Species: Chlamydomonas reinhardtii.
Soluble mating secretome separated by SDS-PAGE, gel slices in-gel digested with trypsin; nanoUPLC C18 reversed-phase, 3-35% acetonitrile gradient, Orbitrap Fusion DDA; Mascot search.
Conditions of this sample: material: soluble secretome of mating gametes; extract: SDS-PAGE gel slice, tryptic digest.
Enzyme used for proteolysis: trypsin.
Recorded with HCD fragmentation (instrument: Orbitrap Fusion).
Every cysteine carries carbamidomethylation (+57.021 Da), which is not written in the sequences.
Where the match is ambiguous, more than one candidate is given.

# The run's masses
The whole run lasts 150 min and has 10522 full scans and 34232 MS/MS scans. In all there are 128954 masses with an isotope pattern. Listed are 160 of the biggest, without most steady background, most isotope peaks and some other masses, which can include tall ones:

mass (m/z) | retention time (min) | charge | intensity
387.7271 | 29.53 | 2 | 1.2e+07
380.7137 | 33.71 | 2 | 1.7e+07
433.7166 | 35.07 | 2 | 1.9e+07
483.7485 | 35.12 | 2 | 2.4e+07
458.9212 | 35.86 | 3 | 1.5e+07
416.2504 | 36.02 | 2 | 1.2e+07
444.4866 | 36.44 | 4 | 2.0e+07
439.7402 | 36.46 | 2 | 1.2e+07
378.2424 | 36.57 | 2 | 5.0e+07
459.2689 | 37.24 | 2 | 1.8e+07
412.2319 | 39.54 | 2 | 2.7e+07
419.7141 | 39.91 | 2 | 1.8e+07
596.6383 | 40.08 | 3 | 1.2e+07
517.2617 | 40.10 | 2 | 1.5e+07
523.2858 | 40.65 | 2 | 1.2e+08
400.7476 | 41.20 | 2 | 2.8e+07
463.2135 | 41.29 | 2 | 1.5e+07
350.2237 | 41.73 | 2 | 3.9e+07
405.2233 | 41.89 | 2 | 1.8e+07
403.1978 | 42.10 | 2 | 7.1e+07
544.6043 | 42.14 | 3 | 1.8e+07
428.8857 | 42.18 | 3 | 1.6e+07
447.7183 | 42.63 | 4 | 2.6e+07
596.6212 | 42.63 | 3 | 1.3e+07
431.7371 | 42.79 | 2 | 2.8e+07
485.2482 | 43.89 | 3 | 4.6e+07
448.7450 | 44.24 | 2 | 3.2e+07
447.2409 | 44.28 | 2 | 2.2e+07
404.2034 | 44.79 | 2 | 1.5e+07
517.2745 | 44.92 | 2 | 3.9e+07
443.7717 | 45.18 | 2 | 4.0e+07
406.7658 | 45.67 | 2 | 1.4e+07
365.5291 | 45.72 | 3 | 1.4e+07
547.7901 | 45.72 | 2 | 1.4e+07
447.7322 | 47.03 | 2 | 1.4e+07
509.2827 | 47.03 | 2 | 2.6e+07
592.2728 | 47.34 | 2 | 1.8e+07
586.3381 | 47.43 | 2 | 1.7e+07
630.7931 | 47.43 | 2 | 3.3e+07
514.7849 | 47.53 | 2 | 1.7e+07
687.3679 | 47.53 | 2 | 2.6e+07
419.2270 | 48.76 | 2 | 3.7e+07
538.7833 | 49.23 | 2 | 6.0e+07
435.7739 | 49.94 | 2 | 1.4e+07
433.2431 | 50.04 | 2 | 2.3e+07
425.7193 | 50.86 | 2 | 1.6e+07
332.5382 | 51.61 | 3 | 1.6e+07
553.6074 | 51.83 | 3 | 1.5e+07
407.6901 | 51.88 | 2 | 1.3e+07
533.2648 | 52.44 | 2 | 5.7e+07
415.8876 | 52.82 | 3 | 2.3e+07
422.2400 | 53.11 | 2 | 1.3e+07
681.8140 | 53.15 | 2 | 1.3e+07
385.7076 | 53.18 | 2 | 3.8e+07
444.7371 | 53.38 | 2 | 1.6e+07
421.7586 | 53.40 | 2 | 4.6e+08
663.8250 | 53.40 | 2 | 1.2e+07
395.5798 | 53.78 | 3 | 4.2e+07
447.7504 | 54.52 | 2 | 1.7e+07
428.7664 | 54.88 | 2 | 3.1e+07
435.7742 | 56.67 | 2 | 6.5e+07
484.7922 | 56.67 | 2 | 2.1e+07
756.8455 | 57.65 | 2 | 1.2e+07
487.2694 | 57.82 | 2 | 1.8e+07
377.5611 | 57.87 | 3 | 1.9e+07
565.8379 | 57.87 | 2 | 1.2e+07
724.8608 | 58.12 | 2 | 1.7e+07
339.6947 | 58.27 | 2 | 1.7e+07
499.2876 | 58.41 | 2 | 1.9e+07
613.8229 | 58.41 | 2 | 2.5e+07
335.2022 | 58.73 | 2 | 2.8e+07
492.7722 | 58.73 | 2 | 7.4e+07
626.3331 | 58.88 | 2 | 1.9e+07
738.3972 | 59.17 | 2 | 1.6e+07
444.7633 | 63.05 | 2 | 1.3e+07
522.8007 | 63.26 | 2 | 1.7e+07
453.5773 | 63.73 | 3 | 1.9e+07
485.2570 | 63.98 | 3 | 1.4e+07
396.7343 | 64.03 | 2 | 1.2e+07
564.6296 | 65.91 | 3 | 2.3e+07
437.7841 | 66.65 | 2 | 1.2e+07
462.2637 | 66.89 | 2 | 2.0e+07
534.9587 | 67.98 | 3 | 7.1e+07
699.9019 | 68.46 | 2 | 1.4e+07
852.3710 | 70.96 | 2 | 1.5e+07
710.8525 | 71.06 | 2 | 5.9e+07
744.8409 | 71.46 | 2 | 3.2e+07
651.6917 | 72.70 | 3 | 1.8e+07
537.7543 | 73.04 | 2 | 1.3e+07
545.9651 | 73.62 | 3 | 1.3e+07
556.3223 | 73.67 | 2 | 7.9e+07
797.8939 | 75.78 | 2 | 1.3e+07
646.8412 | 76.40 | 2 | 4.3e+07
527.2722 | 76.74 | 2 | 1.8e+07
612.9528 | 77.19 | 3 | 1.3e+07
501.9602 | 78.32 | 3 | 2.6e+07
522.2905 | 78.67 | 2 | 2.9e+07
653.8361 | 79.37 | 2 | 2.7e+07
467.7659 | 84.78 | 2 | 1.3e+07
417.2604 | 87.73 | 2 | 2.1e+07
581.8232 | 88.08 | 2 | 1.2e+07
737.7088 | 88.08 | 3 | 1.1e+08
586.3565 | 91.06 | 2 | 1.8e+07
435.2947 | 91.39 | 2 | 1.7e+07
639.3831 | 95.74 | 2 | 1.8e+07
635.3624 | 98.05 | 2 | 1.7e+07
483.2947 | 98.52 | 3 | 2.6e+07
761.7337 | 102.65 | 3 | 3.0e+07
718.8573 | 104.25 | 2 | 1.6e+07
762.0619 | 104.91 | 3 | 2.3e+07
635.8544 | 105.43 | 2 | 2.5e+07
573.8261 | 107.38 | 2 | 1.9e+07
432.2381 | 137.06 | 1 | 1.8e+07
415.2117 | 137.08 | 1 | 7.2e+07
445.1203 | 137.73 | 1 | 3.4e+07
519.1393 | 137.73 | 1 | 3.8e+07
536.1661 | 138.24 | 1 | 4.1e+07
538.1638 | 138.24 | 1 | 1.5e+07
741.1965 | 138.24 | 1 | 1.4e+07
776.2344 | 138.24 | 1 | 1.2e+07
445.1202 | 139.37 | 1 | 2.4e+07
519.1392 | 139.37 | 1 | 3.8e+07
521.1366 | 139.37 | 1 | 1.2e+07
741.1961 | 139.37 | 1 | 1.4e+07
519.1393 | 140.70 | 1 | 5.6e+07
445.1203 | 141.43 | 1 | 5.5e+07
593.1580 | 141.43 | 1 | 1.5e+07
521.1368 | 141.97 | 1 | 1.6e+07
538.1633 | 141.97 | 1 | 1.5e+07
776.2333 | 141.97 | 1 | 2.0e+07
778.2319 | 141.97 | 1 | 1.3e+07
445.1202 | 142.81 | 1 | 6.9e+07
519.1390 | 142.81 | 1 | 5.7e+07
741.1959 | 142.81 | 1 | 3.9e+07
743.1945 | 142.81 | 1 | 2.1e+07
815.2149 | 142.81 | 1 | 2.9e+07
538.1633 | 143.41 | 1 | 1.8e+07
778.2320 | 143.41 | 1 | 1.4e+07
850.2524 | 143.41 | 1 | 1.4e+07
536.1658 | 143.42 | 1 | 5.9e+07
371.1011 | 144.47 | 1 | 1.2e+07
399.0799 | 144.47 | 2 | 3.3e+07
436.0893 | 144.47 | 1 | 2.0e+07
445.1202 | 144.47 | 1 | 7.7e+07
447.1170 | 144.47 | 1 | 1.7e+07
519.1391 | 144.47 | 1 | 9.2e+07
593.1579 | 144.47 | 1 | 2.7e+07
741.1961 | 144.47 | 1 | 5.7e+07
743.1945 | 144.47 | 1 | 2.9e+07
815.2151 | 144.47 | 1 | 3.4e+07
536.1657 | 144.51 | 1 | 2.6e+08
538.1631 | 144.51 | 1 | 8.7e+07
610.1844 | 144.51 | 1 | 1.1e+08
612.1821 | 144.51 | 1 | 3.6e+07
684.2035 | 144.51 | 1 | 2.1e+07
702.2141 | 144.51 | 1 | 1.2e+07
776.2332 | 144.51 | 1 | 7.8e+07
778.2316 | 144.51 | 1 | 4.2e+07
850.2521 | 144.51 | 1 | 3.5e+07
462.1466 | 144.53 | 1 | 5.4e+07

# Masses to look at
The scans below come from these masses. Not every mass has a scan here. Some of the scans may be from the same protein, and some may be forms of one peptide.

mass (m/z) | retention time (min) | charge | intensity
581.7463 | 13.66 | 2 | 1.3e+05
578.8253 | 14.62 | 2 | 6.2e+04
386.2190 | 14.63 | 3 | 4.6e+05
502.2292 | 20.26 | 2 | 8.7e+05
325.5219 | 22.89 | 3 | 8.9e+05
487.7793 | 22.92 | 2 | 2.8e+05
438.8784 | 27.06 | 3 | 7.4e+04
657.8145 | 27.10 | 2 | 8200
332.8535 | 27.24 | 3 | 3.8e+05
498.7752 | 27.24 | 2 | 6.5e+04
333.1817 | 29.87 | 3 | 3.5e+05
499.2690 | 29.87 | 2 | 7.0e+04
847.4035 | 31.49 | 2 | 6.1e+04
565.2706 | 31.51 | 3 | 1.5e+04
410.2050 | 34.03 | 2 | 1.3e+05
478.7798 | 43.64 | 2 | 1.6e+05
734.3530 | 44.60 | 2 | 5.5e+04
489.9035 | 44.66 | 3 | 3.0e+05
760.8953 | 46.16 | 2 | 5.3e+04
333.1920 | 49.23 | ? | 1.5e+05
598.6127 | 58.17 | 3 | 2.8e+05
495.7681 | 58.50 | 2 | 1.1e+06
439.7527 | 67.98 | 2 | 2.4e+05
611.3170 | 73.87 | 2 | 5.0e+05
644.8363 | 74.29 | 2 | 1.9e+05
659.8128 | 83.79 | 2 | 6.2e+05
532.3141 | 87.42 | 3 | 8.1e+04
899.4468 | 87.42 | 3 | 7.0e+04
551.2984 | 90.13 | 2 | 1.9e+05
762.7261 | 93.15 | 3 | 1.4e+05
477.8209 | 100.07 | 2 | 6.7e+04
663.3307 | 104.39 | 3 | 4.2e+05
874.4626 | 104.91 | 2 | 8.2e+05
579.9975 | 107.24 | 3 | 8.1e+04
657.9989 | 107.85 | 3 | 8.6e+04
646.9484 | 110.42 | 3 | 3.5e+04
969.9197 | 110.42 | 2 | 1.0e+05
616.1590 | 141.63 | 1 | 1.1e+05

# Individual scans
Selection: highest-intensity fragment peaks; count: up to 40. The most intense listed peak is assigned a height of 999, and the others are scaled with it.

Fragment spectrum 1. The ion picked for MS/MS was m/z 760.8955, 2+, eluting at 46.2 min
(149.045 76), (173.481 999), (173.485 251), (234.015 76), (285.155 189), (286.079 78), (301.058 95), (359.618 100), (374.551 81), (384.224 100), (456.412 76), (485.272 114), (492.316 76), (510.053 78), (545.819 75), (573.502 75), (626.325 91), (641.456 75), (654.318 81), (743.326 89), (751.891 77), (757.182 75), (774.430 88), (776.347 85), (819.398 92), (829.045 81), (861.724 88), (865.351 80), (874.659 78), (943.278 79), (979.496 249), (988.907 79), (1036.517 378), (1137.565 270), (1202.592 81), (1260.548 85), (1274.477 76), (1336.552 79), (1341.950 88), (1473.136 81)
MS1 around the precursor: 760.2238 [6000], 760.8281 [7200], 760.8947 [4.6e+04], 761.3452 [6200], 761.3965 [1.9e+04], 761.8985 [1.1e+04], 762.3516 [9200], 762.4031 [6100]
What it could be: {"AVNVTGPGGAAPEGAPR": "very likely, 90%"}
Protein: Putative nucleic acid binding protein (Nab1, Q8GV23)
Peak identities: [(285.155, "b3"), (384.224, "b4"), (485.272, "b5"), (626.325, "y6"), (751.891, "parent-H2O++"), (979.496, "y11"), (1036.517, "y12"), (1137.565, "y13")]

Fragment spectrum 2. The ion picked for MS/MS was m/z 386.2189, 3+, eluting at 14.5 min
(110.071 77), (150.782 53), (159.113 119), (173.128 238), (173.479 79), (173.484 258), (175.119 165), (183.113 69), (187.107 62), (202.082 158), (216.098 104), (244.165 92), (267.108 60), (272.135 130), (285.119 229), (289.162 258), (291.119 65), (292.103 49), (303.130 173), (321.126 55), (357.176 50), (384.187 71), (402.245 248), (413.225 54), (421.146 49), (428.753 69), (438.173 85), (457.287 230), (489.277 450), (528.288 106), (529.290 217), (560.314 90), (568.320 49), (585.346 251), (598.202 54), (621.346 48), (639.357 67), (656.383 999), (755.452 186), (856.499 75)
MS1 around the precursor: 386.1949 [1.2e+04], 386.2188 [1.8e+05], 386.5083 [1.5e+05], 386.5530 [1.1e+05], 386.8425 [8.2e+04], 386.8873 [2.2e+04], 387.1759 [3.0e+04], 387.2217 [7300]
What it could be: {"VSNTVAQGRPK": "near certain, 99%"}
Protein: Adrenodoxin reductase (EZY10, A2PZC1)
Peak identities: [(159.113, "a2"), (187.107, "b2"), (202.082, "int SN"), (216.098, "int NT"), (244.165, "y2"), (285.119, "int SNT-H2O"), (303.130, "int SNT"), (384.187, "b4-H2O"), (413.225, "int AQGR"), (428.753, "y8++"), (457.287, "y4"), (529.290, "y10++"), (568.320, "y5-NH3"), (585.346, "y5"), (639.357, "y6-NH3"), (656.383, "y6"), (755.452, "y7"), (856.499, "y8")]

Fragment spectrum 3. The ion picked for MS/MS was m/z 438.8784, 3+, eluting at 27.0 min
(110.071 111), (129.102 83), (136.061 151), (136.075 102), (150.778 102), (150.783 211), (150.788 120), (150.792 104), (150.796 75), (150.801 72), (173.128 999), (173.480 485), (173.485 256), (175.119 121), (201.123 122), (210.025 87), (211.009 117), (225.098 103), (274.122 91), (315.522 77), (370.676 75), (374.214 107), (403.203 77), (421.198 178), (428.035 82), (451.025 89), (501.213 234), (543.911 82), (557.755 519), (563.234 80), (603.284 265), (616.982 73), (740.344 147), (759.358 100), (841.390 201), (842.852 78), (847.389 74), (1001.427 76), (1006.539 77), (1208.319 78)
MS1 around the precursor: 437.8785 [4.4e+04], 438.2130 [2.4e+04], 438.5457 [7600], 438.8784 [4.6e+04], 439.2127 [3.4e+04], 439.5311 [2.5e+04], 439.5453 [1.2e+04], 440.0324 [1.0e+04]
What it could be: {"SIICTHNDAQR": "near certain, 99%"}
Protein: peptide-methionine (S)-S-oxide reductase (CHLRE_10g464850v5, A8I1K5)
Peak identities: [(110.071, "Imm-H"), (173.128, "a2"), (175.119, "y1"), (201.123, "b2"), (274.122, "int IC"), (370.676, "y6++"), (374.214, "y3"), (421.198, "y7++"), (501.213, "y8++"), (557.755, "y9++"), (603.284, "y5"), (740.344, "y6"), (841.390, "y7"), (1001.427, "y8")]

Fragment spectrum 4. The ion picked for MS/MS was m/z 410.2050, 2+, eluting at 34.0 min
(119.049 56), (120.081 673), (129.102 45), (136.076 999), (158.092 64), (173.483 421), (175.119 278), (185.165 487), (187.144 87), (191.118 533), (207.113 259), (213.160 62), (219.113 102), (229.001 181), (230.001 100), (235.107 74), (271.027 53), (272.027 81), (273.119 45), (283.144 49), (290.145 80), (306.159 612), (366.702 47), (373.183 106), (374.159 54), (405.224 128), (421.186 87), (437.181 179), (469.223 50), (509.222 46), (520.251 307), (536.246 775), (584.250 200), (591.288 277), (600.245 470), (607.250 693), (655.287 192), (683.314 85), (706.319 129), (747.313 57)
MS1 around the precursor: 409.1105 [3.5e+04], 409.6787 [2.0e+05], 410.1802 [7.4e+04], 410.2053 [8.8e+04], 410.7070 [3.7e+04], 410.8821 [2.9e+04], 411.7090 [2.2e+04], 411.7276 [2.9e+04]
What it could be: {"LVADDMR": "near certain, 99%"}
Protein: Fungal lipase-type domain-containing protein (CHLRE_09g390615v5, A0A2K3DE56)
Peak identities: [(158.092, "y1-NH3"), (175.119, "y1"), (185.165, "a2"), (213.160, "b2"), (306.159, "y2"), (421.186, "y3"), (607.250, "y5"), (706.319, "y6")]

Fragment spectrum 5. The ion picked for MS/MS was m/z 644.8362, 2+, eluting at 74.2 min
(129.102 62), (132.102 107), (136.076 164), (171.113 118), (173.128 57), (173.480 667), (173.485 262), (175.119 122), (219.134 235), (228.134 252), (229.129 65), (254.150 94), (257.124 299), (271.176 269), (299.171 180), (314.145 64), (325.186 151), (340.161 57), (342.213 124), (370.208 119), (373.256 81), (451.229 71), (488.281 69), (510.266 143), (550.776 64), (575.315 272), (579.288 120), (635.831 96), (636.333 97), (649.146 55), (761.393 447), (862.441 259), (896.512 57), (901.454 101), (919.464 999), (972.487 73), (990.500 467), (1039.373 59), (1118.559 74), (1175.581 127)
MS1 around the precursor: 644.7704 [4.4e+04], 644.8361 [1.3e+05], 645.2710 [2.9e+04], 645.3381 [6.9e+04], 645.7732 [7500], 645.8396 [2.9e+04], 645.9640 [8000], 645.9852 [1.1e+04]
What it could be: {"LGGAAGTWSDVVR": "near certain, 99%"}
Protein: a variant or close relative of Adrenodoxin reductase (EZY10, A2PZC1)
Peak identities: [(171.113, "b2"), (175.119, "y1"), (228.134, "b3"), (257.124, "int GGAA"), (271.176, "a4"), (299.171, "b4"), (342.213, "a5"), (370.208, "b5"), (373.256, "y3"), (451.229, "y8-H2O++"), (488.281, "y4"), (510.266, "b7-H2O"), (550.776, "y11-H2O++"), (575.315, "y5"), (579.288, "y12-H2O++"), (635.831, "parent-H2O++"), (636.333, "parent-H2O++ M+1"), (761.393, "y6"), (862.441, "y7"), (901.454, "y8-H2O"), (919.464, "y8"), (972.487, "y9-H2O"), (990.500, "y9"), (1118.559, "y11"), (1175.581, "y12")]

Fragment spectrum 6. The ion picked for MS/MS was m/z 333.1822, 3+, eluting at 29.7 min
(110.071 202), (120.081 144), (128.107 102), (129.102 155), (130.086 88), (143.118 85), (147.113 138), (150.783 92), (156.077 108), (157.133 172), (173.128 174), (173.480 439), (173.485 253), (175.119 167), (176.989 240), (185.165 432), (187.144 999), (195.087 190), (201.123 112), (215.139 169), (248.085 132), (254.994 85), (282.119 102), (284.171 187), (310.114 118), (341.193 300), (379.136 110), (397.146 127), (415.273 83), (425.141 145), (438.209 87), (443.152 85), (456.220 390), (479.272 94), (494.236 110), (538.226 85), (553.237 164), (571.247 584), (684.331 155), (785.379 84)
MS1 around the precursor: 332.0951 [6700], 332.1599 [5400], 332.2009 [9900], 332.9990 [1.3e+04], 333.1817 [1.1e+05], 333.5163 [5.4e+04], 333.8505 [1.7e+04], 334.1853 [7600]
What it could be: {"IVTLDN[Deamidated]GHK": "near certain, 99%"}
Protein: Adrenodoxin reductase (EZY10, A2PZC1)
Peak identities: [(110.071, "Imm-H"), (129.102, "y1-H2O"), (130.086, "y1-NH3"), (147.113, "y1"), (185.165, "a2"), (284.171, "y2"), (310.114, "int N[Deamidated]GH"), (341.193, "y3"), (425.141, "int DN[Deamidated]GH"), (438.209, "y4-H2O"), (456.220, "y4"), (553.237, "y5-H2O"), (571.247, "y5"), (684.331, "y6"), (785.379, "y7")]

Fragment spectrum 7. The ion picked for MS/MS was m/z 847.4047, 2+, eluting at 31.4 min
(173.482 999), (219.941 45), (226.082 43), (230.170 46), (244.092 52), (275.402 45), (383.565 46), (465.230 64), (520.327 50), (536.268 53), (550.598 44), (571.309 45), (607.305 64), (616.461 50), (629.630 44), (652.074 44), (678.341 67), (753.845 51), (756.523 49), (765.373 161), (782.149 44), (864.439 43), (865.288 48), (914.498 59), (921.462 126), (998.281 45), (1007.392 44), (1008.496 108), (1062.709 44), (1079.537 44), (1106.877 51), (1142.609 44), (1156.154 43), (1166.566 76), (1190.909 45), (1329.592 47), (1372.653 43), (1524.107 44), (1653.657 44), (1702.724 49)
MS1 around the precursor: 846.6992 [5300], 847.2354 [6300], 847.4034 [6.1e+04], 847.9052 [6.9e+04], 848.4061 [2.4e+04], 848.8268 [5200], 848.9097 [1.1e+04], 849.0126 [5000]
What it could be: {"AVNENSASGVSAAAGSSSK": "near certain, 99%"}
Protein: peptide-methionine (S)-S-oxide reductase (CHLRE_10g464850v5, A8I1K5)
Peak identities: [(465.230, "y5"), (536.268, "y6"), (607.305, "y7"), (678.341, "y8"), (765.373, "y9"), (864.439, "y10"), (921.462, "y11"), (1008.496, "y12"), (1079.537, "y13"), (1166.566, "y14")]

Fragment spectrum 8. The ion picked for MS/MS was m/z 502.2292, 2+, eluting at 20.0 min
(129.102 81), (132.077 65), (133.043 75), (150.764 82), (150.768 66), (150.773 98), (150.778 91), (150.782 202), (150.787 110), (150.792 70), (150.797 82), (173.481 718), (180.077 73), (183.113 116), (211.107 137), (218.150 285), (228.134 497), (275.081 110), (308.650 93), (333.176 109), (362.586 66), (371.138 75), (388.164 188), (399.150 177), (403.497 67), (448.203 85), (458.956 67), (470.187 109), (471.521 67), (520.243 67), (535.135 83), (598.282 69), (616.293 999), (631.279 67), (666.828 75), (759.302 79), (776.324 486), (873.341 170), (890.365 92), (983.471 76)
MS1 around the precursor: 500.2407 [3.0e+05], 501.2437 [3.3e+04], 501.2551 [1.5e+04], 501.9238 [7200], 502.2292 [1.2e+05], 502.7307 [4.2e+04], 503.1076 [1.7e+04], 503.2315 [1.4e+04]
What it could be: {"LNCPADDAK": "near certain, 99%"}
Protein: Adrenodoxin reductase (EZY10, A2PZC1)
Peak identities: [(129.102, "y1-H2O"), (133.043, "Imm-C(cam)"), (211.107, "b2-NH3"), (218.150, "y2"), (228.134, "b2"), (275.081, "int NC"), (308.650, "y6++"), (333.176, "y3"), (371.138, "b3-NH3"), (388.164, "b3"), (399.150, "int PADD"), (448.203, "y4"), (470.187, "int PADDA"), (598.282, "y6-H2O"), (616.293, "y6"), (759.302, "y7-NH3"), (776.324, "y7"), (873.341, "y8-NH3"), (890.365, "y8")]

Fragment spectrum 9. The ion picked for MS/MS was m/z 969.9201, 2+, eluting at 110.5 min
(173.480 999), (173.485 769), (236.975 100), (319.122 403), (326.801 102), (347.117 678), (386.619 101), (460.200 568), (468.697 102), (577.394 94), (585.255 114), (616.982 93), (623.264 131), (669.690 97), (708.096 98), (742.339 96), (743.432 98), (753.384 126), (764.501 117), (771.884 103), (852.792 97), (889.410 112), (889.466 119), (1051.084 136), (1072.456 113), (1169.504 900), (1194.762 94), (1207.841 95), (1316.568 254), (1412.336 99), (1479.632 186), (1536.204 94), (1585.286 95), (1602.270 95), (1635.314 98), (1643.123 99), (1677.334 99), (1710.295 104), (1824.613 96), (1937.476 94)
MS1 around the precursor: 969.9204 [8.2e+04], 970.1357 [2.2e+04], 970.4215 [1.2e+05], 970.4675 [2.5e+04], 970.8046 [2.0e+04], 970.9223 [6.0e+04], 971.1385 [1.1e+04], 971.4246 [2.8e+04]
What it could be: {"CWLYFPESNCPFYR": "very likely, 90%"}
Protein: Adrenodoxin reductase (EZY10, A2PZC1)
Peak identities: [(319.122, "a2"), (347.117, "b2"), (460.200, "b3"), (585.255, "y9++"), (623.264, "b4"), (742.339, "y5"), (1072.456, "y8"), (1169.504, "y9"), (1316.568, "y10"), (1479.632, "y11")]

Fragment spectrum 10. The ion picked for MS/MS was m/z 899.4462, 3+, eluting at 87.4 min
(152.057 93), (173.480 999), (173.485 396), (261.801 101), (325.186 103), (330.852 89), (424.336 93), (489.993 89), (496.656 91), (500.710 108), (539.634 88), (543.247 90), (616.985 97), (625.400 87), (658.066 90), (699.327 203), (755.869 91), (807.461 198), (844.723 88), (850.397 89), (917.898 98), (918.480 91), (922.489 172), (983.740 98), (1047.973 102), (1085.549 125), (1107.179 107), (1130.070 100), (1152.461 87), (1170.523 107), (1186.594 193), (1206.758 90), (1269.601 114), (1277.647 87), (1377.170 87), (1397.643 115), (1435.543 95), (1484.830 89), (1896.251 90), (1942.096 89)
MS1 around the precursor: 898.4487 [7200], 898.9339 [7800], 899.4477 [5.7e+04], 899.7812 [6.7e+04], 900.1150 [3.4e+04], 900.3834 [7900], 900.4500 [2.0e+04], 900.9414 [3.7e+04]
What it could be: {"AVCSGTTGHAEVVQITYDPTVISYK": "very likely, 90%"}
Protein: peptide-methionine (S)-S-oxide reductase (CHLRE_10g464850v5, A8I1K5)
Peak identities: [(699.327, "b14++"), (755.869, "b15++"), (807.461, "y7"), (922.489, "y8"), (1085.549, "y9"), (1170.523, "b12"), (1186.594, "y10"), (1269.601, "b13"), (1397.643, "b14")]

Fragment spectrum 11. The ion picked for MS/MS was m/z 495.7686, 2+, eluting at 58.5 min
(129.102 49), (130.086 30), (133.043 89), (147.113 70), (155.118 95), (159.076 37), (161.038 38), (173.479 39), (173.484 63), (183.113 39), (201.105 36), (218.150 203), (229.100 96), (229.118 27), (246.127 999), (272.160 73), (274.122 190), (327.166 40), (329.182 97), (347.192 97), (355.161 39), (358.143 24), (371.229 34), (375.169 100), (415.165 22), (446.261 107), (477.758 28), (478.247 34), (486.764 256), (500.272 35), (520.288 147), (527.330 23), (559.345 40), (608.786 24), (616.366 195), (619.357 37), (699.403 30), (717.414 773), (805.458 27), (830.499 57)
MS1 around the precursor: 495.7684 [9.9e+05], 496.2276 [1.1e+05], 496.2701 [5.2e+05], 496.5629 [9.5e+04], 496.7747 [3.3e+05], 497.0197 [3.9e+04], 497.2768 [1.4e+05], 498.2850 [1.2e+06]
What it could be: {"CLTGLVEAK": "near certain, 99%"}
Protein: Adrenodoxin reductase (EZY10, A2PZC1)
Peak identities: [(129.102, "y1-H2O"), (130.086, "y1-NH3"), (133.043, "a1"), (147.113, "y1"), (159.076, "int TG"), (218.150, "y2"), (229.118, "int VE"), (246.127, "a2"), (272.160, "int LTG"), (274.122, "b2"), (329.182, "y3-H2O"), (347.192, "y3"), (371.229, "int TGLV"), (375.169, "b3"), (446.261, "y4"), (486.764, "parent-H2O++"), (559.345, "y5"), (616.366, "y6"), (699.403, "y7-H2O"), (717.414, "y7"), (830.499, "y8")]

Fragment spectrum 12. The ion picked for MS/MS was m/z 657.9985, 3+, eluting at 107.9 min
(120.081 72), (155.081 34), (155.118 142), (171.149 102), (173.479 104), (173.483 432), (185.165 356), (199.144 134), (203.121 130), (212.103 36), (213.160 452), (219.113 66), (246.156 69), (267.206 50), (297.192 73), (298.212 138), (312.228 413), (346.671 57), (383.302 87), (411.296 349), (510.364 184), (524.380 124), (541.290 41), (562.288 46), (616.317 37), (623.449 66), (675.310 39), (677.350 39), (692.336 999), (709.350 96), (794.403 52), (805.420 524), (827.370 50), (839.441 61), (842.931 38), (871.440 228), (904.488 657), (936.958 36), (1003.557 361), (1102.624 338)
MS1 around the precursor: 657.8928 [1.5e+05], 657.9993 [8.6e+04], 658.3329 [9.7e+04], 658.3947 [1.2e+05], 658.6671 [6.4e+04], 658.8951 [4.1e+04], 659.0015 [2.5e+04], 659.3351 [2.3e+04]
What it could be: {"VMGPGIADLFM[Oxidation]RPYNFK": "very likely, 90%"}
Protein: Adrenodoxin reductase (EZY10, A2PZC1)
Peak identities: [(120.081, "Imm-F"), (203.121, "a2"), (212.103, "int GPG"), (562.288, "y14+++"), (616.317, "y9++"), (677.350, "y11-CH4SO++"), (709.350, "y11++"), (794.403, "y13++"), (839.441, "y15-CH4SO++"), (842.931, "y14++"), (871.440, "y15++"), (936.958, "y16++")]

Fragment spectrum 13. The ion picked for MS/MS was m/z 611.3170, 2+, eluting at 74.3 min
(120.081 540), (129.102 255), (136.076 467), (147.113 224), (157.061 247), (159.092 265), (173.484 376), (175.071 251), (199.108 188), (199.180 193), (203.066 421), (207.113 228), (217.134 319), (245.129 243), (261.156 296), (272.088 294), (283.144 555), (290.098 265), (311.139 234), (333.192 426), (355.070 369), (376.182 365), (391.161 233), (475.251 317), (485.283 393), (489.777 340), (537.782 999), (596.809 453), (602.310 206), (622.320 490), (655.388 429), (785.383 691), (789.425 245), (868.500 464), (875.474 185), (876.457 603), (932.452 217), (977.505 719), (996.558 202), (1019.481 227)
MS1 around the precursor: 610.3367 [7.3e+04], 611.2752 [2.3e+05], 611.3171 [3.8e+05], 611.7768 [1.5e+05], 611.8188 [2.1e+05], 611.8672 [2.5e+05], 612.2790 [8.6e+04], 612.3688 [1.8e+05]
What it could be: {"FPTSGGTGAIWK": "near certain, 99%"}
Protein: Adrenodoxin reductase (EZY10, A2PZC1)
Peak identities: [(120.081, "Imm-F"), (129.102, "y1-H2O"), (147.113, "y1"), (159.092, "Imm-W"), (217.134, "a2"), (245.129, "b2"), (333.192, "y2"), (537.782, "y11++"), (602.310, "parent-H2O++"), (789.425, "y8"), (876.457, "y9"), (977.505, "y10")]
Further peaks fit a co-eluting peptide: SDSFYFVDNK (2+), giving b2 203.066, y2 261.156, b3 290.098, y3 376.182, y4 475.251, y5 622.320, y6 785.383, y7 932.452, y8 1019.481

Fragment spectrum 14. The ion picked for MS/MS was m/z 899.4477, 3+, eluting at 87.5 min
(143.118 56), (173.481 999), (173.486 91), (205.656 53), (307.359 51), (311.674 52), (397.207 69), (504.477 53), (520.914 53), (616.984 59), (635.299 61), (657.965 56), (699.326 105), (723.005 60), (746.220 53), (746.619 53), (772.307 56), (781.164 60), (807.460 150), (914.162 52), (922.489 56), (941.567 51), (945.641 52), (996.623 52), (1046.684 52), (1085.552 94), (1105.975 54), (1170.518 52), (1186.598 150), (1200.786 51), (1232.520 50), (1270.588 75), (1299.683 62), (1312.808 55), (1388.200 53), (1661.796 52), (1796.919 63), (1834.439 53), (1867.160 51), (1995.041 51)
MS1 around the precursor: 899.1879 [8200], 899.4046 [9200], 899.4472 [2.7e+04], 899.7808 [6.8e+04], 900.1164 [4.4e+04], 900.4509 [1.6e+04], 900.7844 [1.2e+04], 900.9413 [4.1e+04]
The same precursor as scan 10 and at about the same time. Recurring here: scan 10's b12, b14++, y7, y8, y9 and y10.
What it could be: {"AVCSGTTGHAEVVQITYDPTVISYK": "very likely, 90%"}
Protein: peptide-methionine (S)-S-oxide reductase (CHLRE_10g464850v5, A8I1K5)
Peak identities: [(143.118, "a2"), (397.207, "y3"), (635.299, "b13++"), (699.326, "b14++"), (807.460, "y7"), (922.489, "y8"), (1085.552, "y9"), (1170.518, "b12"), (1186.598, "y10"), (1299.683, "y11")]

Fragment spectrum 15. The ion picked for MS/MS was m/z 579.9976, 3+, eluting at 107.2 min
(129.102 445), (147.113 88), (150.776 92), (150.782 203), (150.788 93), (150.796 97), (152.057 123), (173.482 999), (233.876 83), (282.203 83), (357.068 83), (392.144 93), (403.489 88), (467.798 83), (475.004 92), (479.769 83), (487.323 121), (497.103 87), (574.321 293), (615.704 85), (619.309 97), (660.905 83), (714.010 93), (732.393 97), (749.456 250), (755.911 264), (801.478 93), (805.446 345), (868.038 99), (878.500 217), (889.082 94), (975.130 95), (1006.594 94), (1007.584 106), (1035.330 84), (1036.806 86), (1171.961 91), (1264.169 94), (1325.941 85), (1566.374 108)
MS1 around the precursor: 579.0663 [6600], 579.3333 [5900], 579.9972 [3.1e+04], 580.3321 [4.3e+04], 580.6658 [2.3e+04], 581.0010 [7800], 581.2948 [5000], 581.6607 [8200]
What it could be: {"KVFDEIKEYVLNLK": "near certain, 99%"}
Protein: Fungal lipase-type domain-containing protein (CHLRE_09g390615v5, A0A2K3DE56)
Peak identities: [(129.102, "y1-H2O"), (147.113, "y1"), (392.144, "int FDE"), (487.323, "y4"), (574.321, "parent-NH3+++"), (619.309, "b5"), (732.393, "b6"), (749.456, "y6"), (755.911, "y12++"), (805.446, "y13++"), (878.500, "y7"), (1006.594, "y8")]

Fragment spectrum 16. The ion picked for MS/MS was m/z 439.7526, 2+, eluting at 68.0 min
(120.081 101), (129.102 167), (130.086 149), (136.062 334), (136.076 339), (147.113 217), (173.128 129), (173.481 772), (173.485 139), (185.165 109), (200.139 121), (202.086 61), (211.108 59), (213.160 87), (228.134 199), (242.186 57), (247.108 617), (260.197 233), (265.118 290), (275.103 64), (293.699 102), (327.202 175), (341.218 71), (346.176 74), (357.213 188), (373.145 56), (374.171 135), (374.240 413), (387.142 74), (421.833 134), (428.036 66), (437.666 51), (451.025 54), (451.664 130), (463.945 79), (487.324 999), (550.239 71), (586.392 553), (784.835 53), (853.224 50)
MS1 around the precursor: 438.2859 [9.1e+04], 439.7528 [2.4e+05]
What it could be: {"EYVLNLK": "near certain, 99%"}
Protein: Fungal lipase-type domain-containing protein (CHLRE_09g390615v5, A0A2K3DE56)
Peak identities: [(129.102, "y1-H2O"), (130.086, "y1-NH3"), (136.076, "Imm-Y"), (147.113, "y1"), (185.165, "int VL-CO"), (200.139, "int LN-CO"), (213.160, "int VL"), (228.134, "int LN"), (242.186, "y2-H2O"), (260.197, "y2"), (265.118, "a2"), (275.103, "b2-H2O"), (293.699, "y5++"), (327.202, "int VLN"), (341.218, "int LNL"), (357.213, "y3-NH3"), (374.171, "b3-H2O"), (374.240, "y3"), (487.324, "y4"), (586.392, "y5")]

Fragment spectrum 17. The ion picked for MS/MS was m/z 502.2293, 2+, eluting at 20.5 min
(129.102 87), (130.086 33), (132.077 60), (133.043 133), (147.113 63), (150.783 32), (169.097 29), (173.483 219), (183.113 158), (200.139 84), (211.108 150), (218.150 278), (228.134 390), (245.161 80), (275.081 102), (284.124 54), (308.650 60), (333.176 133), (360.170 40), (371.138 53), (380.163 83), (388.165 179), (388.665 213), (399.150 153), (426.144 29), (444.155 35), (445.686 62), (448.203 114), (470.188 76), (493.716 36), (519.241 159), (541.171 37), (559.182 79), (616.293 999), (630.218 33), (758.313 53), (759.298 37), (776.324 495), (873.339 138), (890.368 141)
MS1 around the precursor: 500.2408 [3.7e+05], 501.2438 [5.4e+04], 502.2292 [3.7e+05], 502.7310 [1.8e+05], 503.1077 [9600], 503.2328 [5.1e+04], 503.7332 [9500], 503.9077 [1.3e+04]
The same precursor as scan 8. Shared peaks include scan 8's b3, y2, y3, y4, y6, y6++, y7 and y8.
What it could be: {"LNCPADDAK": "near certain, 99%"}
Protein: Adrenodoxin reductase (EZY10, A2PZC1)
Peak identities: [(129.102, "y1-H2O"), (130.086, "y1-NH3"), (133.043, "Imm-C(cam)"), (147.113, "y1"), (169.097, "int PA"), (200.139, "a2"), (211.108, "b2-NH3"), (218.150, "y2"), (228.134, "b2"), (275.081, "int NC"), (284.124, "int PAD"), (308.650, "y6++"), (333.176, "y3"), (360.170, "a3"), (371.138, "b3-NH3"), (388.165, "b3"), (388.665, "y7++"), (399.150, "int PADD"), (444.155, "int CPAD"), (445.686, "y8++"), (448.203, "y4"), (470.188, "int PADDA"), (493.716, "parent-NH3++"), (519.241, "y5"), (616.293, "y6"), (758.313, "y7-H2O"), (759.298, "y7-NH3"), (776.324, "y7"), (873.339, "y8-NH3"), (890.368, "y8")]

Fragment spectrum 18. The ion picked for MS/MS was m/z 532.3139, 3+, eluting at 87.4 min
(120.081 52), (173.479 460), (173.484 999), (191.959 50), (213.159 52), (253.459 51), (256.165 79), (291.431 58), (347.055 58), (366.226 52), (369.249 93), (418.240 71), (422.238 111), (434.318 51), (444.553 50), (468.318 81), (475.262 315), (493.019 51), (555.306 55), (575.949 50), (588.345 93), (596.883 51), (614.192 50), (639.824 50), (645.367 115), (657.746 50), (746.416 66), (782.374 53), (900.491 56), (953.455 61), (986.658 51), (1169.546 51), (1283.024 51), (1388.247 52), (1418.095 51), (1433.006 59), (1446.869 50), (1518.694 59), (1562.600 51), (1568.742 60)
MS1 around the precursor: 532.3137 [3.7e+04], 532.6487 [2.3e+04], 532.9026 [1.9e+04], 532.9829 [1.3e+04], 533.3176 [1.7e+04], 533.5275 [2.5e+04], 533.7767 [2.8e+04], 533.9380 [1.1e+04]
What it could be: {"VGVLVVGAGPTGLGAATR": "near certain, 99%"}
Protein: Adrenodoxin reductase (EZY10, A2PZC1)
Peak identities: [(256.165, "b3"), (369.249, "b4"), (418.240, "y4"), (422.238, "y9++"), (468.318, "b5"), (475.262, "y5"), (555.306, "y13-H2O++"), (588.345, "y6"), (645.367, "y7"), (746.416, "y8"), (900.491, "y10")]

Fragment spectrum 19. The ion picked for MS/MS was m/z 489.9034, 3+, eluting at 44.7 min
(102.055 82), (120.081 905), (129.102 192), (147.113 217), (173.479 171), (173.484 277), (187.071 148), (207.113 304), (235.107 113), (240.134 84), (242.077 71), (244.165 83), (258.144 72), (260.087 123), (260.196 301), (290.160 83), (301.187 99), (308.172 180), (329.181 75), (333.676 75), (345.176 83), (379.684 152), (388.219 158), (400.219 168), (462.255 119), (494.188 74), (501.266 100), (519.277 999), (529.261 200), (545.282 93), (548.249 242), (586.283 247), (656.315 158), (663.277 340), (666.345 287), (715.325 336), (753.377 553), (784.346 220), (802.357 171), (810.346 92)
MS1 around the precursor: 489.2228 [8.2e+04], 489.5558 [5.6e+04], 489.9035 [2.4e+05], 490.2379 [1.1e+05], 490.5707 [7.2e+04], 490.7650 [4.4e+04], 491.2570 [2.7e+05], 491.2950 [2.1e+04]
What it could be: {"KEAAEGESFGSDLK": "near certain, 99%"}
Protein: Fungal lipase-type domain-containing protein (CHLRE_09g390615v5, A0A2K3DE56)
Peak identities: [(102.055, "Imm-E"), (120.081, "Imm-F"), (129.102, "y1-H2O"), (147.113, "y1"), (187.071, "int EG"), (207.113, "int SF-CO"), (235.107, "int SF"), (240.134, "b2-H2O"), (242.077, "int GSD-H2O"), (258.144, "b2"), (260.087, "int GSD"), (260.196, "y2"), (301.187, "a3"), (329.181, "b3"), (333.676, "y6++"), (400.219, "b4"), (462.255, "y4"), (501.266, "y5-H2O"), (519.277, "y5"), (529.261, "b5"), (586.283, "b6"), (666.345, "y6"), (715.325, "b7"), (753.377, "y7"), (784.346, "b8-H2O"), (802.357, "b8")]

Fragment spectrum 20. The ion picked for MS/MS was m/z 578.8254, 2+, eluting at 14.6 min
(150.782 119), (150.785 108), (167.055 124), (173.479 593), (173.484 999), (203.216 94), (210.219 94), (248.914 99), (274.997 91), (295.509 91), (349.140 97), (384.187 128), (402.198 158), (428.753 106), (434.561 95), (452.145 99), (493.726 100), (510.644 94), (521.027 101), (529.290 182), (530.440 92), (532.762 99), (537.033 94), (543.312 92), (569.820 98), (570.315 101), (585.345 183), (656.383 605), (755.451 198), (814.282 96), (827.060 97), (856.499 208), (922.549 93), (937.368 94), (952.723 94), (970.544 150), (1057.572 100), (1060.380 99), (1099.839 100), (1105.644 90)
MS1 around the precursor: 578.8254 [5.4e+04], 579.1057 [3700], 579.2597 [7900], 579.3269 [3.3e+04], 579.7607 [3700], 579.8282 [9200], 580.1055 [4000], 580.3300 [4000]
The same neutral mass as scan 2, in a different charge state and at about the same time. Recurring here: scan 2's y5, y6, y7, y8, y8++ and y10++.
What it could be: {"VSNTVAQGRPK": "near certain, 99%"}
Protein: Adrenodoxin reductase (EZY10, A2PZC1)
Peak identities: [(384.187, "b4-H2O"), (402.198, "b4"), (428.753, "y8++"), (529.290, "y10++"), (569.820, "parent-H2O++"), (570.315, "parent-NH3++"), (585.345, "y5"), (656.383, "y6"), (755.451, "y7"), (856.499, "y8"), (970.544, "y9"), (1057.572, "y10")]

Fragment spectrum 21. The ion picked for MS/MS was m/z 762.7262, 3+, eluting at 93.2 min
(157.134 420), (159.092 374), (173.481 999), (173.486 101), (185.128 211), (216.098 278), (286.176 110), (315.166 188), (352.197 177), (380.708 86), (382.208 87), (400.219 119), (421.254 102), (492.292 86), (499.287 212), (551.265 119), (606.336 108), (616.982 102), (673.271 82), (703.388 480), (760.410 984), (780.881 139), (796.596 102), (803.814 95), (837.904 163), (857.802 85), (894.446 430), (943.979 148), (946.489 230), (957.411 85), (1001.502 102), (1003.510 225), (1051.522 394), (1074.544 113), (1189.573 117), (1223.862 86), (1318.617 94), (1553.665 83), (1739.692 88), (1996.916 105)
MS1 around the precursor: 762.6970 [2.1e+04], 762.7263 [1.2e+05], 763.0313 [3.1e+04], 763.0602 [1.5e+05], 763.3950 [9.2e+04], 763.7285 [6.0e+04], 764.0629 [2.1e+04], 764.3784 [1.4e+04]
What it could be: {"AITNVINNKEDAGWGPNAVFR": "near certain, 99%"}
Protein: Adrenodoxin reductase (EZY10, A2PZC1)
Peak identities: [(157.134, "a2"), (159.092, "Imm-W"), (185.128, "b2"), (216.098, "int TN"), (286.176, "b3"), (315.166, "int TNV"), (352.197, "y6++"), (380.708, "y7++"), (382.208, "b4-H2O"), (400.219, "b4"), (421.254, "y3"), (492.292, "y4"), (499.287, "b5"), (606.336, "y5"), (703.388, "y6"), (760.410, "y7"), (780.881, "y14++"), (837.904, "y15++"), (894.446, "y16++"), (943.979, "y17++"), (946.489, "y8"), (1003.510, "y9"), (1051.522, "y19++"), (1074.544, "y10"), (1189.573, "y11"), (1318.617, "y12")]

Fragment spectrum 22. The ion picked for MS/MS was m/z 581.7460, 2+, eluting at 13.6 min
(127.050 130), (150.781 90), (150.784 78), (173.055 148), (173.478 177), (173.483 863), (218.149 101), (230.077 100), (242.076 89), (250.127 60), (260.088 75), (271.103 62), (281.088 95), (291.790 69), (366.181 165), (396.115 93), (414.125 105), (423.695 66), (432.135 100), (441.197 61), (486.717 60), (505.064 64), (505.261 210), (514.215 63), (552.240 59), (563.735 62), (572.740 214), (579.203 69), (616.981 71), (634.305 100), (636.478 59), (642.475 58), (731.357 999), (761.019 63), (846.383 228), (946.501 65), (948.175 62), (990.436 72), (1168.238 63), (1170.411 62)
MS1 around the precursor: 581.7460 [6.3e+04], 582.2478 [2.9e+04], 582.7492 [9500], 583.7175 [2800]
What it could be: {"GDGSDPESAEAK": "near certain, 99%"}
Protein: Adrenodoxin reductase (EZY10, A2PZC1)
Peak identities: [(173.055, "b2"), (218.149, "y2"), (230.077, "b3"), (242.076, "int DGS-H2O"), (260.088, "int DGS"), (366.181, "y7++"), (414.125, "b5-H2O"), (423.695, "y8++"), (432.135, "b5"), (486.717, "y10-H2O++"), (505.261, "y5"), (514.215, "int PESAE"), (572.740, "parent-H2O++"), (634.305, "y6"), (731.357, "y7"), (846.383, "y8"), (990.436, "y10")]

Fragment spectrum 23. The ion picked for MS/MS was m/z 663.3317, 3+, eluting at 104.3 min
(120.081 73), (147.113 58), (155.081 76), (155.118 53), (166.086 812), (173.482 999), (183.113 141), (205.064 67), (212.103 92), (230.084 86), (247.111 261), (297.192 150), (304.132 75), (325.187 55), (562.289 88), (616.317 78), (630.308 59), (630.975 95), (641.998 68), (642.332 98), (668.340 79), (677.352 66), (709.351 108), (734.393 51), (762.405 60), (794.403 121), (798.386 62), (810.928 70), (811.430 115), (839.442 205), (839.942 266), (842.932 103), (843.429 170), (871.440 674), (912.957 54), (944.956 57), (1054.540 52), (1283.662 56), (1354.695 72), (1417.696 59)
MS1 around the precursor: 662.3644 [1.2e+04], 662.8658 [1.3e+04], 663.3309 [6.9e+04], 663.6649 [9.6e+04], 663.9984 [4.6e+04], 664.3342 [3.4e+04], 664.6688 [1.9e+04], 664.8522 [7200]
Compared with scan 12, the neutral mass is about 16.00 Da heavier. Shared peaks include that scan's y9++, y13++, y14++, y14+++ and y15++. Shifted by that mass, divided by the ion's charge: scan 12's y16++ to 944.956.
What it could be: {"VM[Oxidation]GPGIADLFM[Oxidation]RPYNFK": "near certain, 99%"}
Protein: Adrenodoxin reductase (EZY10, A2PZC1)
Peak identities: [(120.081, "Imm-F"), (147.113, "y1"), (183.113, "b2-CH4SO"), (212.103, "int GPG"), (247.111, "b2"), (304.132, "b3"), (325.187, "int GPGI"), (562.289, "y14+++"), (616.317, "y9++"), (630.308, "y16+++"), (641.998, "parent-CH4SO+++"), (642.332, "b7"), (668.340, "y5"), (709.351, "b13++"), (762.405, "y13-CH4SO++"), (794.403, "y13++"), (810.928, "y14-CH4SO++"), (811.430, "y14-CH4SO++ M+1"), (839.442, "y15-CH4SO++"), (839.942, "y15-CH4SO++ M+1"), (842.932, "y14++"), (843.429, "y14++ M+1"), (871.440, "y15++"), (912.957, "y16-CH4SO++"), (944.956, "y16++"), (1054.540, "y8-CH4SO"), (1417.696, "b13")]

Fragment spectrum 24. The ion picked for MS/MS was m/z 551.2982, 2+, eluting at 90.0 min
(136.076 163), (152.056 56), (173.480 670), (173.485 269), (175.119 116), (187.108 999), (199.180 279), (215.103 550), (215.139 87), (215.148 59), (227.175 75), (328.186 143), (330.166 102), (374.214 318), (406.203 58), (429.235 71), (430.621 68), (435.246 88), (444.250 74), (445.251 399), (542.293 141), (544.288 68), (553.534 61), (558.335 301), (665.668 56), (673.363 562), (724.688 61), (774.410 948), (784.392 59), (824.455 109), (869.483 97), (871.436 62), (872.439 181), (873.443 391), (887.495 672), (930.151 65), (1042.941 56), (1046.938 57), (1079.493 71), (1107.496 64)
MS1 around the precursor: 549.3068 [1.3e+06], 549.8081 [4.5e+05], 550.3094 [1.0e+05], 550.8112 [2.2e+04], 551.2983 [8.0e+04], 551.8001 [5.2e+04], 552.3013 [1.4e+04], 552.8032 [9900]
What it could be: {"DVLTDLAGAAR": "near certain, 99%"}
Protein: Fungal lipase-type domain-containing protein (CHLRE_09g390615v5, A0A2K3DE56)
Peak identities: [(175.119, "y1"), (187.108, "a2"), (215.103, "b2"), (215.139, "int LT"), (328.186, "b3"), (330.166, "int LTD"), (374.214, "y4"), (429.235, "b4"), (435.246, "y9-H2O++"), (444.250, "y9++"), (445.251, "y5"), (542.293, "parent-H2O++"), (558.335, "y6"), (673.363, "y7"), (774.410, "y8"), (869.483, "y9-H2O"), (887.495, "y9")]

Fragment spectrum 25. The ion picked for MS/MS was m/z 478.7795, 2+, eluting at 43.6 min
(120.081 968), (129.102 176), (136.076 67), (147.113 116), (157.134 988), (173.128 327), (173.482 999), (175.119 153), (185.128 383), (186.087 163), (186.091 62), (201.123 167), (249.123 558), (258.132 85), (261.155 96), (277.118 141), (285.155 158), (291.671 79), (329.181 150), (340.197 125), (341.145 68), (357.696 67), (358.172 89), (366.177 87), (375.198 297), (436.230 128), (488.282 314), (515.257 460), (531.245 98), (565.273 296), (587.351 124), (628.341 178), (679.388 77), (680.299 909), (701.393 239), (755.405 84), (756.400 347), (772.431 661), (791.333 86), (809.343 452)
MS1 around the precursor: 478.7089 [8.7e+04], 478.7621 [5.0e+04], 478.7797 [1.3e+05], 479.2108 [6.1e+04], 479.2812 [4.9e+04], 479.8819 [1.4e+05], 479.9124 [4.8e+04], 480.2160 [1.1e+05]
What it could be: {"AIANVINNK": "near certain, 99%"}
Protein: a variant or close relative of Adrenodoxin reductase (EZY10, A2PZC1)
Peak identities: [(129.102, "y1-H2O"), (147.113, "y1"), (157.134, "a2"), (185.128, "b2"), (261.155, "y2"), (285.155, "int ANV"), (358.172, "y3-NH3"), (375.198, "y3"), (488.282, "y4"), (587.351, "y5"), (701.393, "y6"), (755.405, "y7-NH3"), (772.431, "y7")]
Further peaks fit a co-eluting peptide: FEDENFR (2+), giving y1 175.119, b2 277.118, y3 436.230, y4 565.273, y5 680.299, y6 809.343

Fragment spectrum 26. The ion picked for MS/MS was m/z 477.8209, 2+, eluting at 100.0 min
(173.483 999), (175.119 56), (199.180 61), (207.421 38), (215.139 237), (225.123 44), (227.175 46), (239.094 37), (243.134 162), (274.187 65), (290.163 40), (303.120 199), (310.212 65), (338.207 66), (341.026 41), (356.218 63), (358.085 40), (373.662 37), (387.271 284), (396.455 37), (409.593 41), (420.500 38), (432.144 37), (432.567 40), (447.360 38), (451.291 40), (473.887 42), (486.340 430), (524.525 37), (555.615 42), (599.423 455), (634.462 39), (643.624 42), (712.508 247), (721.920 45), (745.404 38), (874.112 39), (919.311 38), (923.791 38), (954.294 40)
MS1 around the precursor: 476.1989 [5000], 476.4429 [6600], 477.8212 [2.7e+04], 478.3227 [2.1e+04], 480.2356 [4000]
What it could be: {"ELILVIVR": "near certain, 99%"}
Protein: Fungal lipase-type domain-containing protein (CHLRE_09g390615v5, A0A2K3DE56)
Peak identities: [(175.119, "y1"), (199.180, "int LI-CO"), (215.139, "a2"), (225.123, "b2-H2O"), (227.175, "int LI"), (243.134, "b2"), (274.187, "y2"), (338.207, "b3-H2O"), (356.218, "b3"), (387.271, "y3"), (451.291, "b4-H2O"), (486.340, "y4"), (599.423, "y5"), (712.508, "y6")]

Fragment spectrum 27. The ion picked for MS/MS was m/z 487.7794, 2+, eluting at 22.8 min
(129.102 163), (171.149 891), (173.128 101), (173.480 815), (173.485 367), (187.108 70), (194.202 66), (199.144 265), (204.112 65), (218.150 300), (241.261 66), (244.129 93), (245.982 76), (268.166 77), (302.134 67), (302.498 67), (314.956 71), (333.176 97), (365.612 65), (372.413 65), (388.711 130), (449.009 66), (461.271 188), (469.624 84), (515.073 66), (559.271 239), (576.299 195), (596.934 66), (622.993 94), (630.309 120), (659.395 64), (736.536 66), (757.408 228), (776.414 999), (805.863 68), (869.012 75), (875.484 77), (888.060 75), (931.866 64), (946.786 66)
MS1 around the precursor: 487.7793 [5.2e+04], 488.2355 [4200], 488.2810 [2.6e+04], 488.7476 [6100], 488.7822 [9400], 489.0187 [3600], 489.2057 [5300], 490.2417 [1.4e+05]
What it could be: {"VVSIDKDAK": "near certain, 99%"}
Protein: Adrenodoxin reductase (EZY10, A2PZC1)
Peak identities: [(129.102, "y1-H2O"), (171.149, "a2"), (187.108, "int VS"), (199.144, "b2"), (218.150, "y2"), (244.129, "int DK"), (268.166, "b3-H2O"), (333.176, "y3"), (388.711, "y7++"), (461.271, "y4"), (559.271, "y5-NH3"), (576.299, "y5"), (757.408, "b7"), (776.414, "y7"), (875.484, "y8")]

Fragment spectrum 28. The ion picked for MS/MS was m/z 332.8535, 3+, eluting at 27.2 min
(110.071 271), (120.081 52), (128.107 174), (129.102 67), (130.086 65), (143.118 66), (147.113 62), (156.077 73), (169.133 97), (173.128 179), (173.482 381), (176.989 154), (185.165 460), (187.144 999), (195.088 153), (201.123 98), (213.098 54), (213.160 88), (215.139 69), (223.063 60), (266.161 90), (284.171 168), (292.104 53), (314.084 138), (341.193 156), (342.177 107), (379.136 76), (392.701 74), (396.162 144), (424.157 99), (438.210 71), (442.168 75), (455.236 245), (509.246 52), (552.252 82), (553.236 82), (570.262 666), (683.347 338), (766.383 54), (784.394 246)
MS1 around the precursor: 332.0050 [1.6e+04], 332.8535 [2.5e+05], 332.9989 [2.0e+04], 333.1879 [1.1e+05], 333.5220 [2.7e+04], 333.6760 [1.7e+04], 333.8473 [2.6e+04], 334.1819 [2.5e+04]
Against scan 6, the neutral mass is about 0.99 Da lighter. Shared peaks include that scan's y1, y2 and y3. Moved by the same mass: that scan's y4 to 455.236, y5 to 570.262, y6 to 683.347, y7 to 784.394.
What it could be: {"IVTLDNGHK": "near certain, 99%"}
Protein: Adrenodoxin reductase (EZY10, A2PZC1)
Peak identities: [(110.071, "Imm-H"), (129.102, "y1-H2O"), (130.086, "y1-NH3"), (147.113, "y1"), (173.128, "int VT-CO"), (185.165, "a2"), (187.144, "int TL-CO"), (195.088, "int GH"), (201.123, "int VT"), (213.160, "b2"), (215.139, "int TL"), (266.161, "y2-H2O"), (284.171, "y2"), (341.193, "y3"), (342.177, "y6++"), (392.701, "y7++"), (424.157, "int DNGH"), (438.210, "y4-NH3"), (455.236, "y4"), (552.252, "y5-H2O"), (553.236, "y5-NH3"), (570.262, "y5"), (683.347, "y6"), (766.383, "y7-H2O"), (784.394, "y7")]

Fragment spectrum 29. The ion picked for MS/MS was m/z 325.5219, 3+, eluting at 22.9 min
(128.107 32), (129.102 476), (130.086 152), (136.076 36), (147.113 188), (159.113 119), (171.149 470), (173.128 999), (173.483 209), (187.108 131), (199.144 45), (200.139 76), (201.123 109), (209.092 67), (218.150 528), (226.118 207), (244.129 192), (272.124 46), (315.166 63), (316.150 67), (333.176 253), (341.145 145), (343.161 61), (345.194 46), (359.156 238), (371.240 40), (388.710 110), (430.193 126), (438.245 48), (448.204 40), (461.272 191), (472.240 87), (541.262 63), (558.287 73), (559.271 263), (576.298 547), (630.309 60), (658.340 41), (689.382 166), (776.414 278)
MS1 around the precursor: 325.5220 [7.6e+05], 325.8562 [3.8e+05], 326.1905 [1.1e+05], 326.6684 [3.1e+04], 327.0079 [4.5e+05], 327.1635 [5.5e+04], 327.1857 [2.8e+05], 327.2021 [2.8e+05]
Same neutral mass as scan 27, in a different charge state and at about the same time. Shared peaks include scan 27's b2, y2, y3, y4, y5, y7 and y7++.
What it could be: {"VVSIDKDAK": "near certain, 99%"}
Protein: Adrenodoxin reductase (EZY10, A2PZC1)
Peak identities: [(129.102, "y1-H2O"), (130.086, "y1-NH3"), (147.113, "y1"), (159.113, "int VS-CO"), (171.149, "a2"), (187.108, "int VS"), (199.144, "b2"), (200.139, "y2-H2O"), (201.123, "y2-NH3"), (218.150, "y2"), (244.129, "int DK"), (315.166, "y3-H2O"), (316.150, "y3-NH3"), (333.176, "y3"), (345.194, "y6++"), (359.156, "int DKD"), (388.710, "y7++"), (430.193, "int DKDA"), (438.245, "y8++"), (461.272, "y4"), (472.240, "int IDKD"), (558.287, "y5-H2O"), (559.271, "y5-NH3"), (576.298, "y5"), (689.382, "y6"), (776.414, "y7")]

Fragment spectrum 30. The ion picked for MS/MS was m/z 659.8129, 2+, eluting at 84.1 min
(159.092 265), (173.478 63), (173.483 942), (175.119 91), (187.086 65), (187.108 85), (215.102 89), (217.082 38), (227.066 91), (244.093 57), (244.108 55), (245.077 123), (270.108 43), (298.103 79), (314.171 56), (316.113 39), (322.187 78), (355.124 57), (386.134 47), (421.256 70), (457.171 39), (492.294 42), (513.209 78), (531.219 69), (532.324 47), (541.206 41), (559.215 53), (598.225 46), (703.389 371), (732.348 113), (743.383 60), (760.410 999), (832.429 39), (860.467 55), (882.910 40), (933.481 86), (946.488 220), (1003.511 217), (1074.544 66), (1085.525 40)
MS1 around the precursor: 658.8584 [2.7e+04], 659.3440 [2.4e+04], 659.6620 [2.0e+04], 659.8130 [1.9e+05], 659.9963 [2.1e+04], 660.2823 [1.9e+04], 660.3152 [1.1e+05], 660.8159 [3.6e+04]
Relative to scan 21, this peptide measures about 967.55 Da lighter. The peaks in common include scan 21's y3, y4, y6, y7, y8, y9 and y10.
What it could be: {"EDAGWGPNAVFR": "near certain, 99%"}
Protein: Adrenodoxin reductase (EZY10, A2PZC1)
Peak identities: [(159.092, "Imm-W"), (175.119, "y1"), (217.082, "a2"), (227.066, "b2-H2O"), (244.093, "int DAG"), (244.108, "int GW"), (245.077, "b2"), (298.103, "b3-H2O"), (316.113, "b3"), (322.187, "y2"), (355.124, "b4-H2O"), (421.256, "y3"), (492.294, "y4"), (531.219, "a5"), (541.206, "b5-H2O"), (559.215, "b5"), (598.225, "b6-H2O"), (703.389, "y6"), (743.383, "y7-NH3"), (760.410, "y7"), (946.488, "y8"), (1003.511, "y9"), (1074.544, "y10")]

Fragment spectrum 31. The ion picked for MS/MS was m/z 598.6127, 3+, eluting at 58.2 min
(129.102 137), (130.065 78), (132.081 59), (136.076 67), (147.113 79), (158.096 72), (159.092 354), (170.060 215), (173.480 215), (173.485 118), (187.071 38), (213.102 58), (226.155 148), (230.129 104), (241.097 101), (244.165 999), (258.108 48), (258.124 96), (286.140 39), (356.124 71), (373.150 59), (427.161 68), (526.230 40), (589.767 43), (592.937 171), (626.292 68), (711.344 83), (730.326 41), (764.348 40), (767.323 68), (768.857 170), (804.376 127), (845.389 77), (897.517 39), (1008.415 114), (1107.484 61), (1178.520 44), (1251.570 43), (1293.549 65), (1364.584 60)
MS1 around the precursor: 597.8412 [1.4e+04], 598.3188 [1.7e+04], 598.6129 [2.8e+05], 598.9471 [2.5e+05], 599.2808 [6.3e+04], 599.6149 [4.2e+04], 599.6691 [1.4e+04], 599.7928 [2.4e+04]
What it could be: {"WADAVYDKEEVEDPK": "near certain, 99%"}
Protein: Fungal lipase-type domain-containing protein (CHLRE_09g390615v5, A0A2K3DE56)
Peak identities: [(129.102, "y1-H2O"), (136.076, "Imm-Y"), (147.113, "y1"), (159.092, "Imm-W"), (187.071, "int AD"), (226.155, "y2-H2O"), (230.129, "a2"), (244.165, "y2"), (258.108, "int ADA"), (258.124, "b2"), (286.140, "int DAV"), (373.150, "b3"), (592.937, "parent-NH3+++"), (626.292, "y10++"), (711.344, "y12++"), (767.323, "b13-NH3++"), (768.857, "y13++"), (804.376, "y14++"), (845.389, "y7"), (1251.570, "y10")]

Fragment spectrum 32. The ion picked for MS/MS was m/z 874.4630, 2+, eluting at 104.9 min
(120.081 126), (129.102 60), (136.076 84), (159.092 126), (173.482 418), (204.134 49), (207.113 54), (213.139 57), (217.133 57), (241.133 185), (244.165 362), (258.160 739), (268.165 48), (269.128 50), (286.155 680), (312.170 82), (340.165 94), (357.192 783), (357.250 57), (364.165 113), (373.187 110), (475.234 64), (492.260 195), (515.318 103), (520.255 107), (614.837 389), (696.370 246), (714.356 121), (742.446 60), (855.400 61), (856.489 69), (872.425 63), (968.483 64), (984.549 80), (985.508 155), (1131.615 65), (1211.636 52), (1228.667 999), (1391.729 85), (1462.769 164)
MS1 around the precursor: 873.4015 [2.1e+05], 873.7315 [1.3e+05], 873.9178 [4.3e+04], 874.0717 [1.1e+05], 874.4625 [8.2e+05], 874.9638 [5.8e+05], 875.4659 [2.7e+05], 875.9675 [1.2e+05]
What it could be: {"WVAYPFQNNISALPK": "near certain, 99%"}
Protein: Adrenodoxin reductase (EZY10, A2PZC1)
Peak identities: [(120.081, "Imm-F"), (129.102, "y1-H2O"), (136.076, "Imm-Y"), (159.092, "Imm-W"), (244.165, "y2"), (258.160, "a2"), (286.155, "b2"), (357.192, "b3"), (357.250, "y3"), (373.187, "int PFQ"), (492.260, "a4"), (515.318, "y5"), (520.255, "b4"), (614.837, "y11++"), (696.370, "y12++"), (714.356, "int PFQNNI"), (742.446, "y7"), (856.489, "y8"), (984.549, "y9"), (1131.615, "y10"), (1211.636, "y11-NH3"), (1228.667, "y11"), (1391.729, "y12"), (1462.769, "y13")]

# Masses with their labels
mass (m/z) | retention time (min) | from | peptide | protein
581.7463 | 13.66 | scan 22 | GDGSDPESAEAK | EZY10
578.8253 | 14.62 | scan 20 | VSNTVAQGRPK | EZY10
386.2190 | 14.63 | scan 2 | VSNTVAQGRPK | EZY10
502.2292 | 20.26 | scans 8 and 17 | LNCPADDAK | EZY10
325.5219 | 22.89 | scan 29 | VVSIDKDAK | EZY10
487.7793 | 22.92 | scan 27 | VVSIDKDAK | EZY10
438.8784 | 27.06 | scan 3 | SIICTHNDAQR | peptide-methionine (S)-S-oxide reductase (A8I1K5)
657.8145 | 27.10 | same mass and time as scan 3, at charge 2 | SIICTHNDAQR | peptide-methionine (S)-S-oxide reductase (A8I1K5)
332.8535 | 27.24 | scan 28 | IVTLDNGHK | EZY10
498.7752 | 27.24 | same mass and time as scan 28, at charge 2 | IVTLDNGHK | EZY10
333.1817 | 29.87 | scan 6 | IVTLDN[Deamidated]GHK | EZY10
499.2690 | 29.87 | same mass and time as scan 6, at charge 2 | IVTLDN[Deamidated]GHK | EZY10
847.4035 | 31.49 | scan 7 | AVNENSASGVSAAAGSSSK | peptide-methionine (S)-S-oxide reductase (A8I1K5)
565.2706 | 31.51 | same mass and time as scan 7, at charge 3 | AVNENSASGVSAAAGSSSK | peptide-methionine (S)-S-oxide reductase (A8I1K5)
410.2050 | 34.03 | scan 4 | LVADDMR | Fungal lipase-type domain-containing protein (A0A2K3DE56)
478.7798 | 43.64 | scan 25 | AIANVINNK | a variant or close relative of EZY10
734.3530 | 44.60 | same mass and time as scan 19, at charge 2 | KEAAEGESFGSDLK | Fungal lipase-type domain-containing protein (A0A2K3DE56)
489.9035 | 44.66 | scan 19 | KEAAEGESFGSDLK | Fungal lipase-type domain-containing protein (A0A2K3DE56)
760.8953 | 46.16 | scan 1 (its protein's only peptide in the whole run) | AVNVTGPGGAAPEGAPR | Nab1 (rests on one peptide)
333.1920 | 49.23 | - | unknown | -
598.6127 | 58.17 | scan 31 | WADAVYDKEEVEDPK | Fungal lipase-type domain-containing protein (A0A2K3DE56)
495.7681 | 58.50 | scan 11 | CLTGLVEAK | EZY10
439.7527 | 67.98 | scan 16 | EYVLNLK | Fungal lipase-type domain-containing protein (A0A2K3DE56)
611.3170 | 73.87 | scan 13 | FPTSGGTGAIWK | EZY10
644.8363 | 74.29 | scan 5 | LGGAAGTWSDVVR | a variant or close relative of EZY10
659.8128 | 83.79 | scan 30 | EDAGWGPNAVFR | EZY10
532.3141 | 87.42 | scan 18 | VGVLVVGAGPTGLGAATR | EZY10
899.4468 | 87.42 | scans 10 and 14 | AVCSGTTGHAEVVQITYDPTVISYK | peptide-methionine (S)-S-oxide reductase (A8I1K5)
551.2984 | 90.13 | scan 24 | DVLTDLAGAAR | Fungal lipase-type domain-containing protein (A0A2K3DE56)
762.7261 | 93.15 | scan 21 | AITNVINNKEDAGWGPNAVFR | EZY10
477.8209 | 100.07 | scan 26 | ELILVIVR | Fungal lipase-type domain-containing protein (A0A2K3DE56)
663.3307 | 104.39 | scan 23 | VM[Oxidation]GPGIADLFM[Oxidation]RPYNFK | EZY10
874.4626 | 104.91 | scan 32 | WVAYPFQNNISALPK | EZY10
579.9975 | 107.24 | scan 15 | KVFDEIKEYVLNLK | Fungal lipase-type domain-containing protein (A0A2K3DE56)
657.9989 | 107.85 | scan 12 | VMGPGIADLFM[Oxidation]RPYNFK | EZY10
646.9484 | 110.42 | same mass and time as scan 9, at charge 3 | CWLYFPESNCPFYR | EZY10
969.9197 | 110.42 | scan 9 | CWLYFPESNCPFYR | EZY10
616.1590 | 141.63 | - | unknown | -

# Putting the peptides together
- Scans 2, 5, 6, 8, 9, 11, 12, 13, 17, 18, 20, 21, 22, 23, 25, 27, 28, 29, 30 and 32: 15 peptides of Adrenodoxin reductase (EZY10, A2PZC1) or of its close relatives.
- Scans 3, 7, 10 and 14: 3 peptides of peptide-methionine (S)-S-oxide reductase (CHLRE_10g464850v5, A8I1K5). These scans cover residues 66-84, 127-151 and 179-189 of its 260 residues.
- Scans 4, 15, 16, 19, 24, 26 and 31: 7 peptides of Fungal lipase-type domain-containing protein (CHLRE_09g390615v5, A0A2K3DE56). These scans cover residues 25-38, 134-148, 192-199, 206-216, 233-246 and 357-363 of its 483 residues.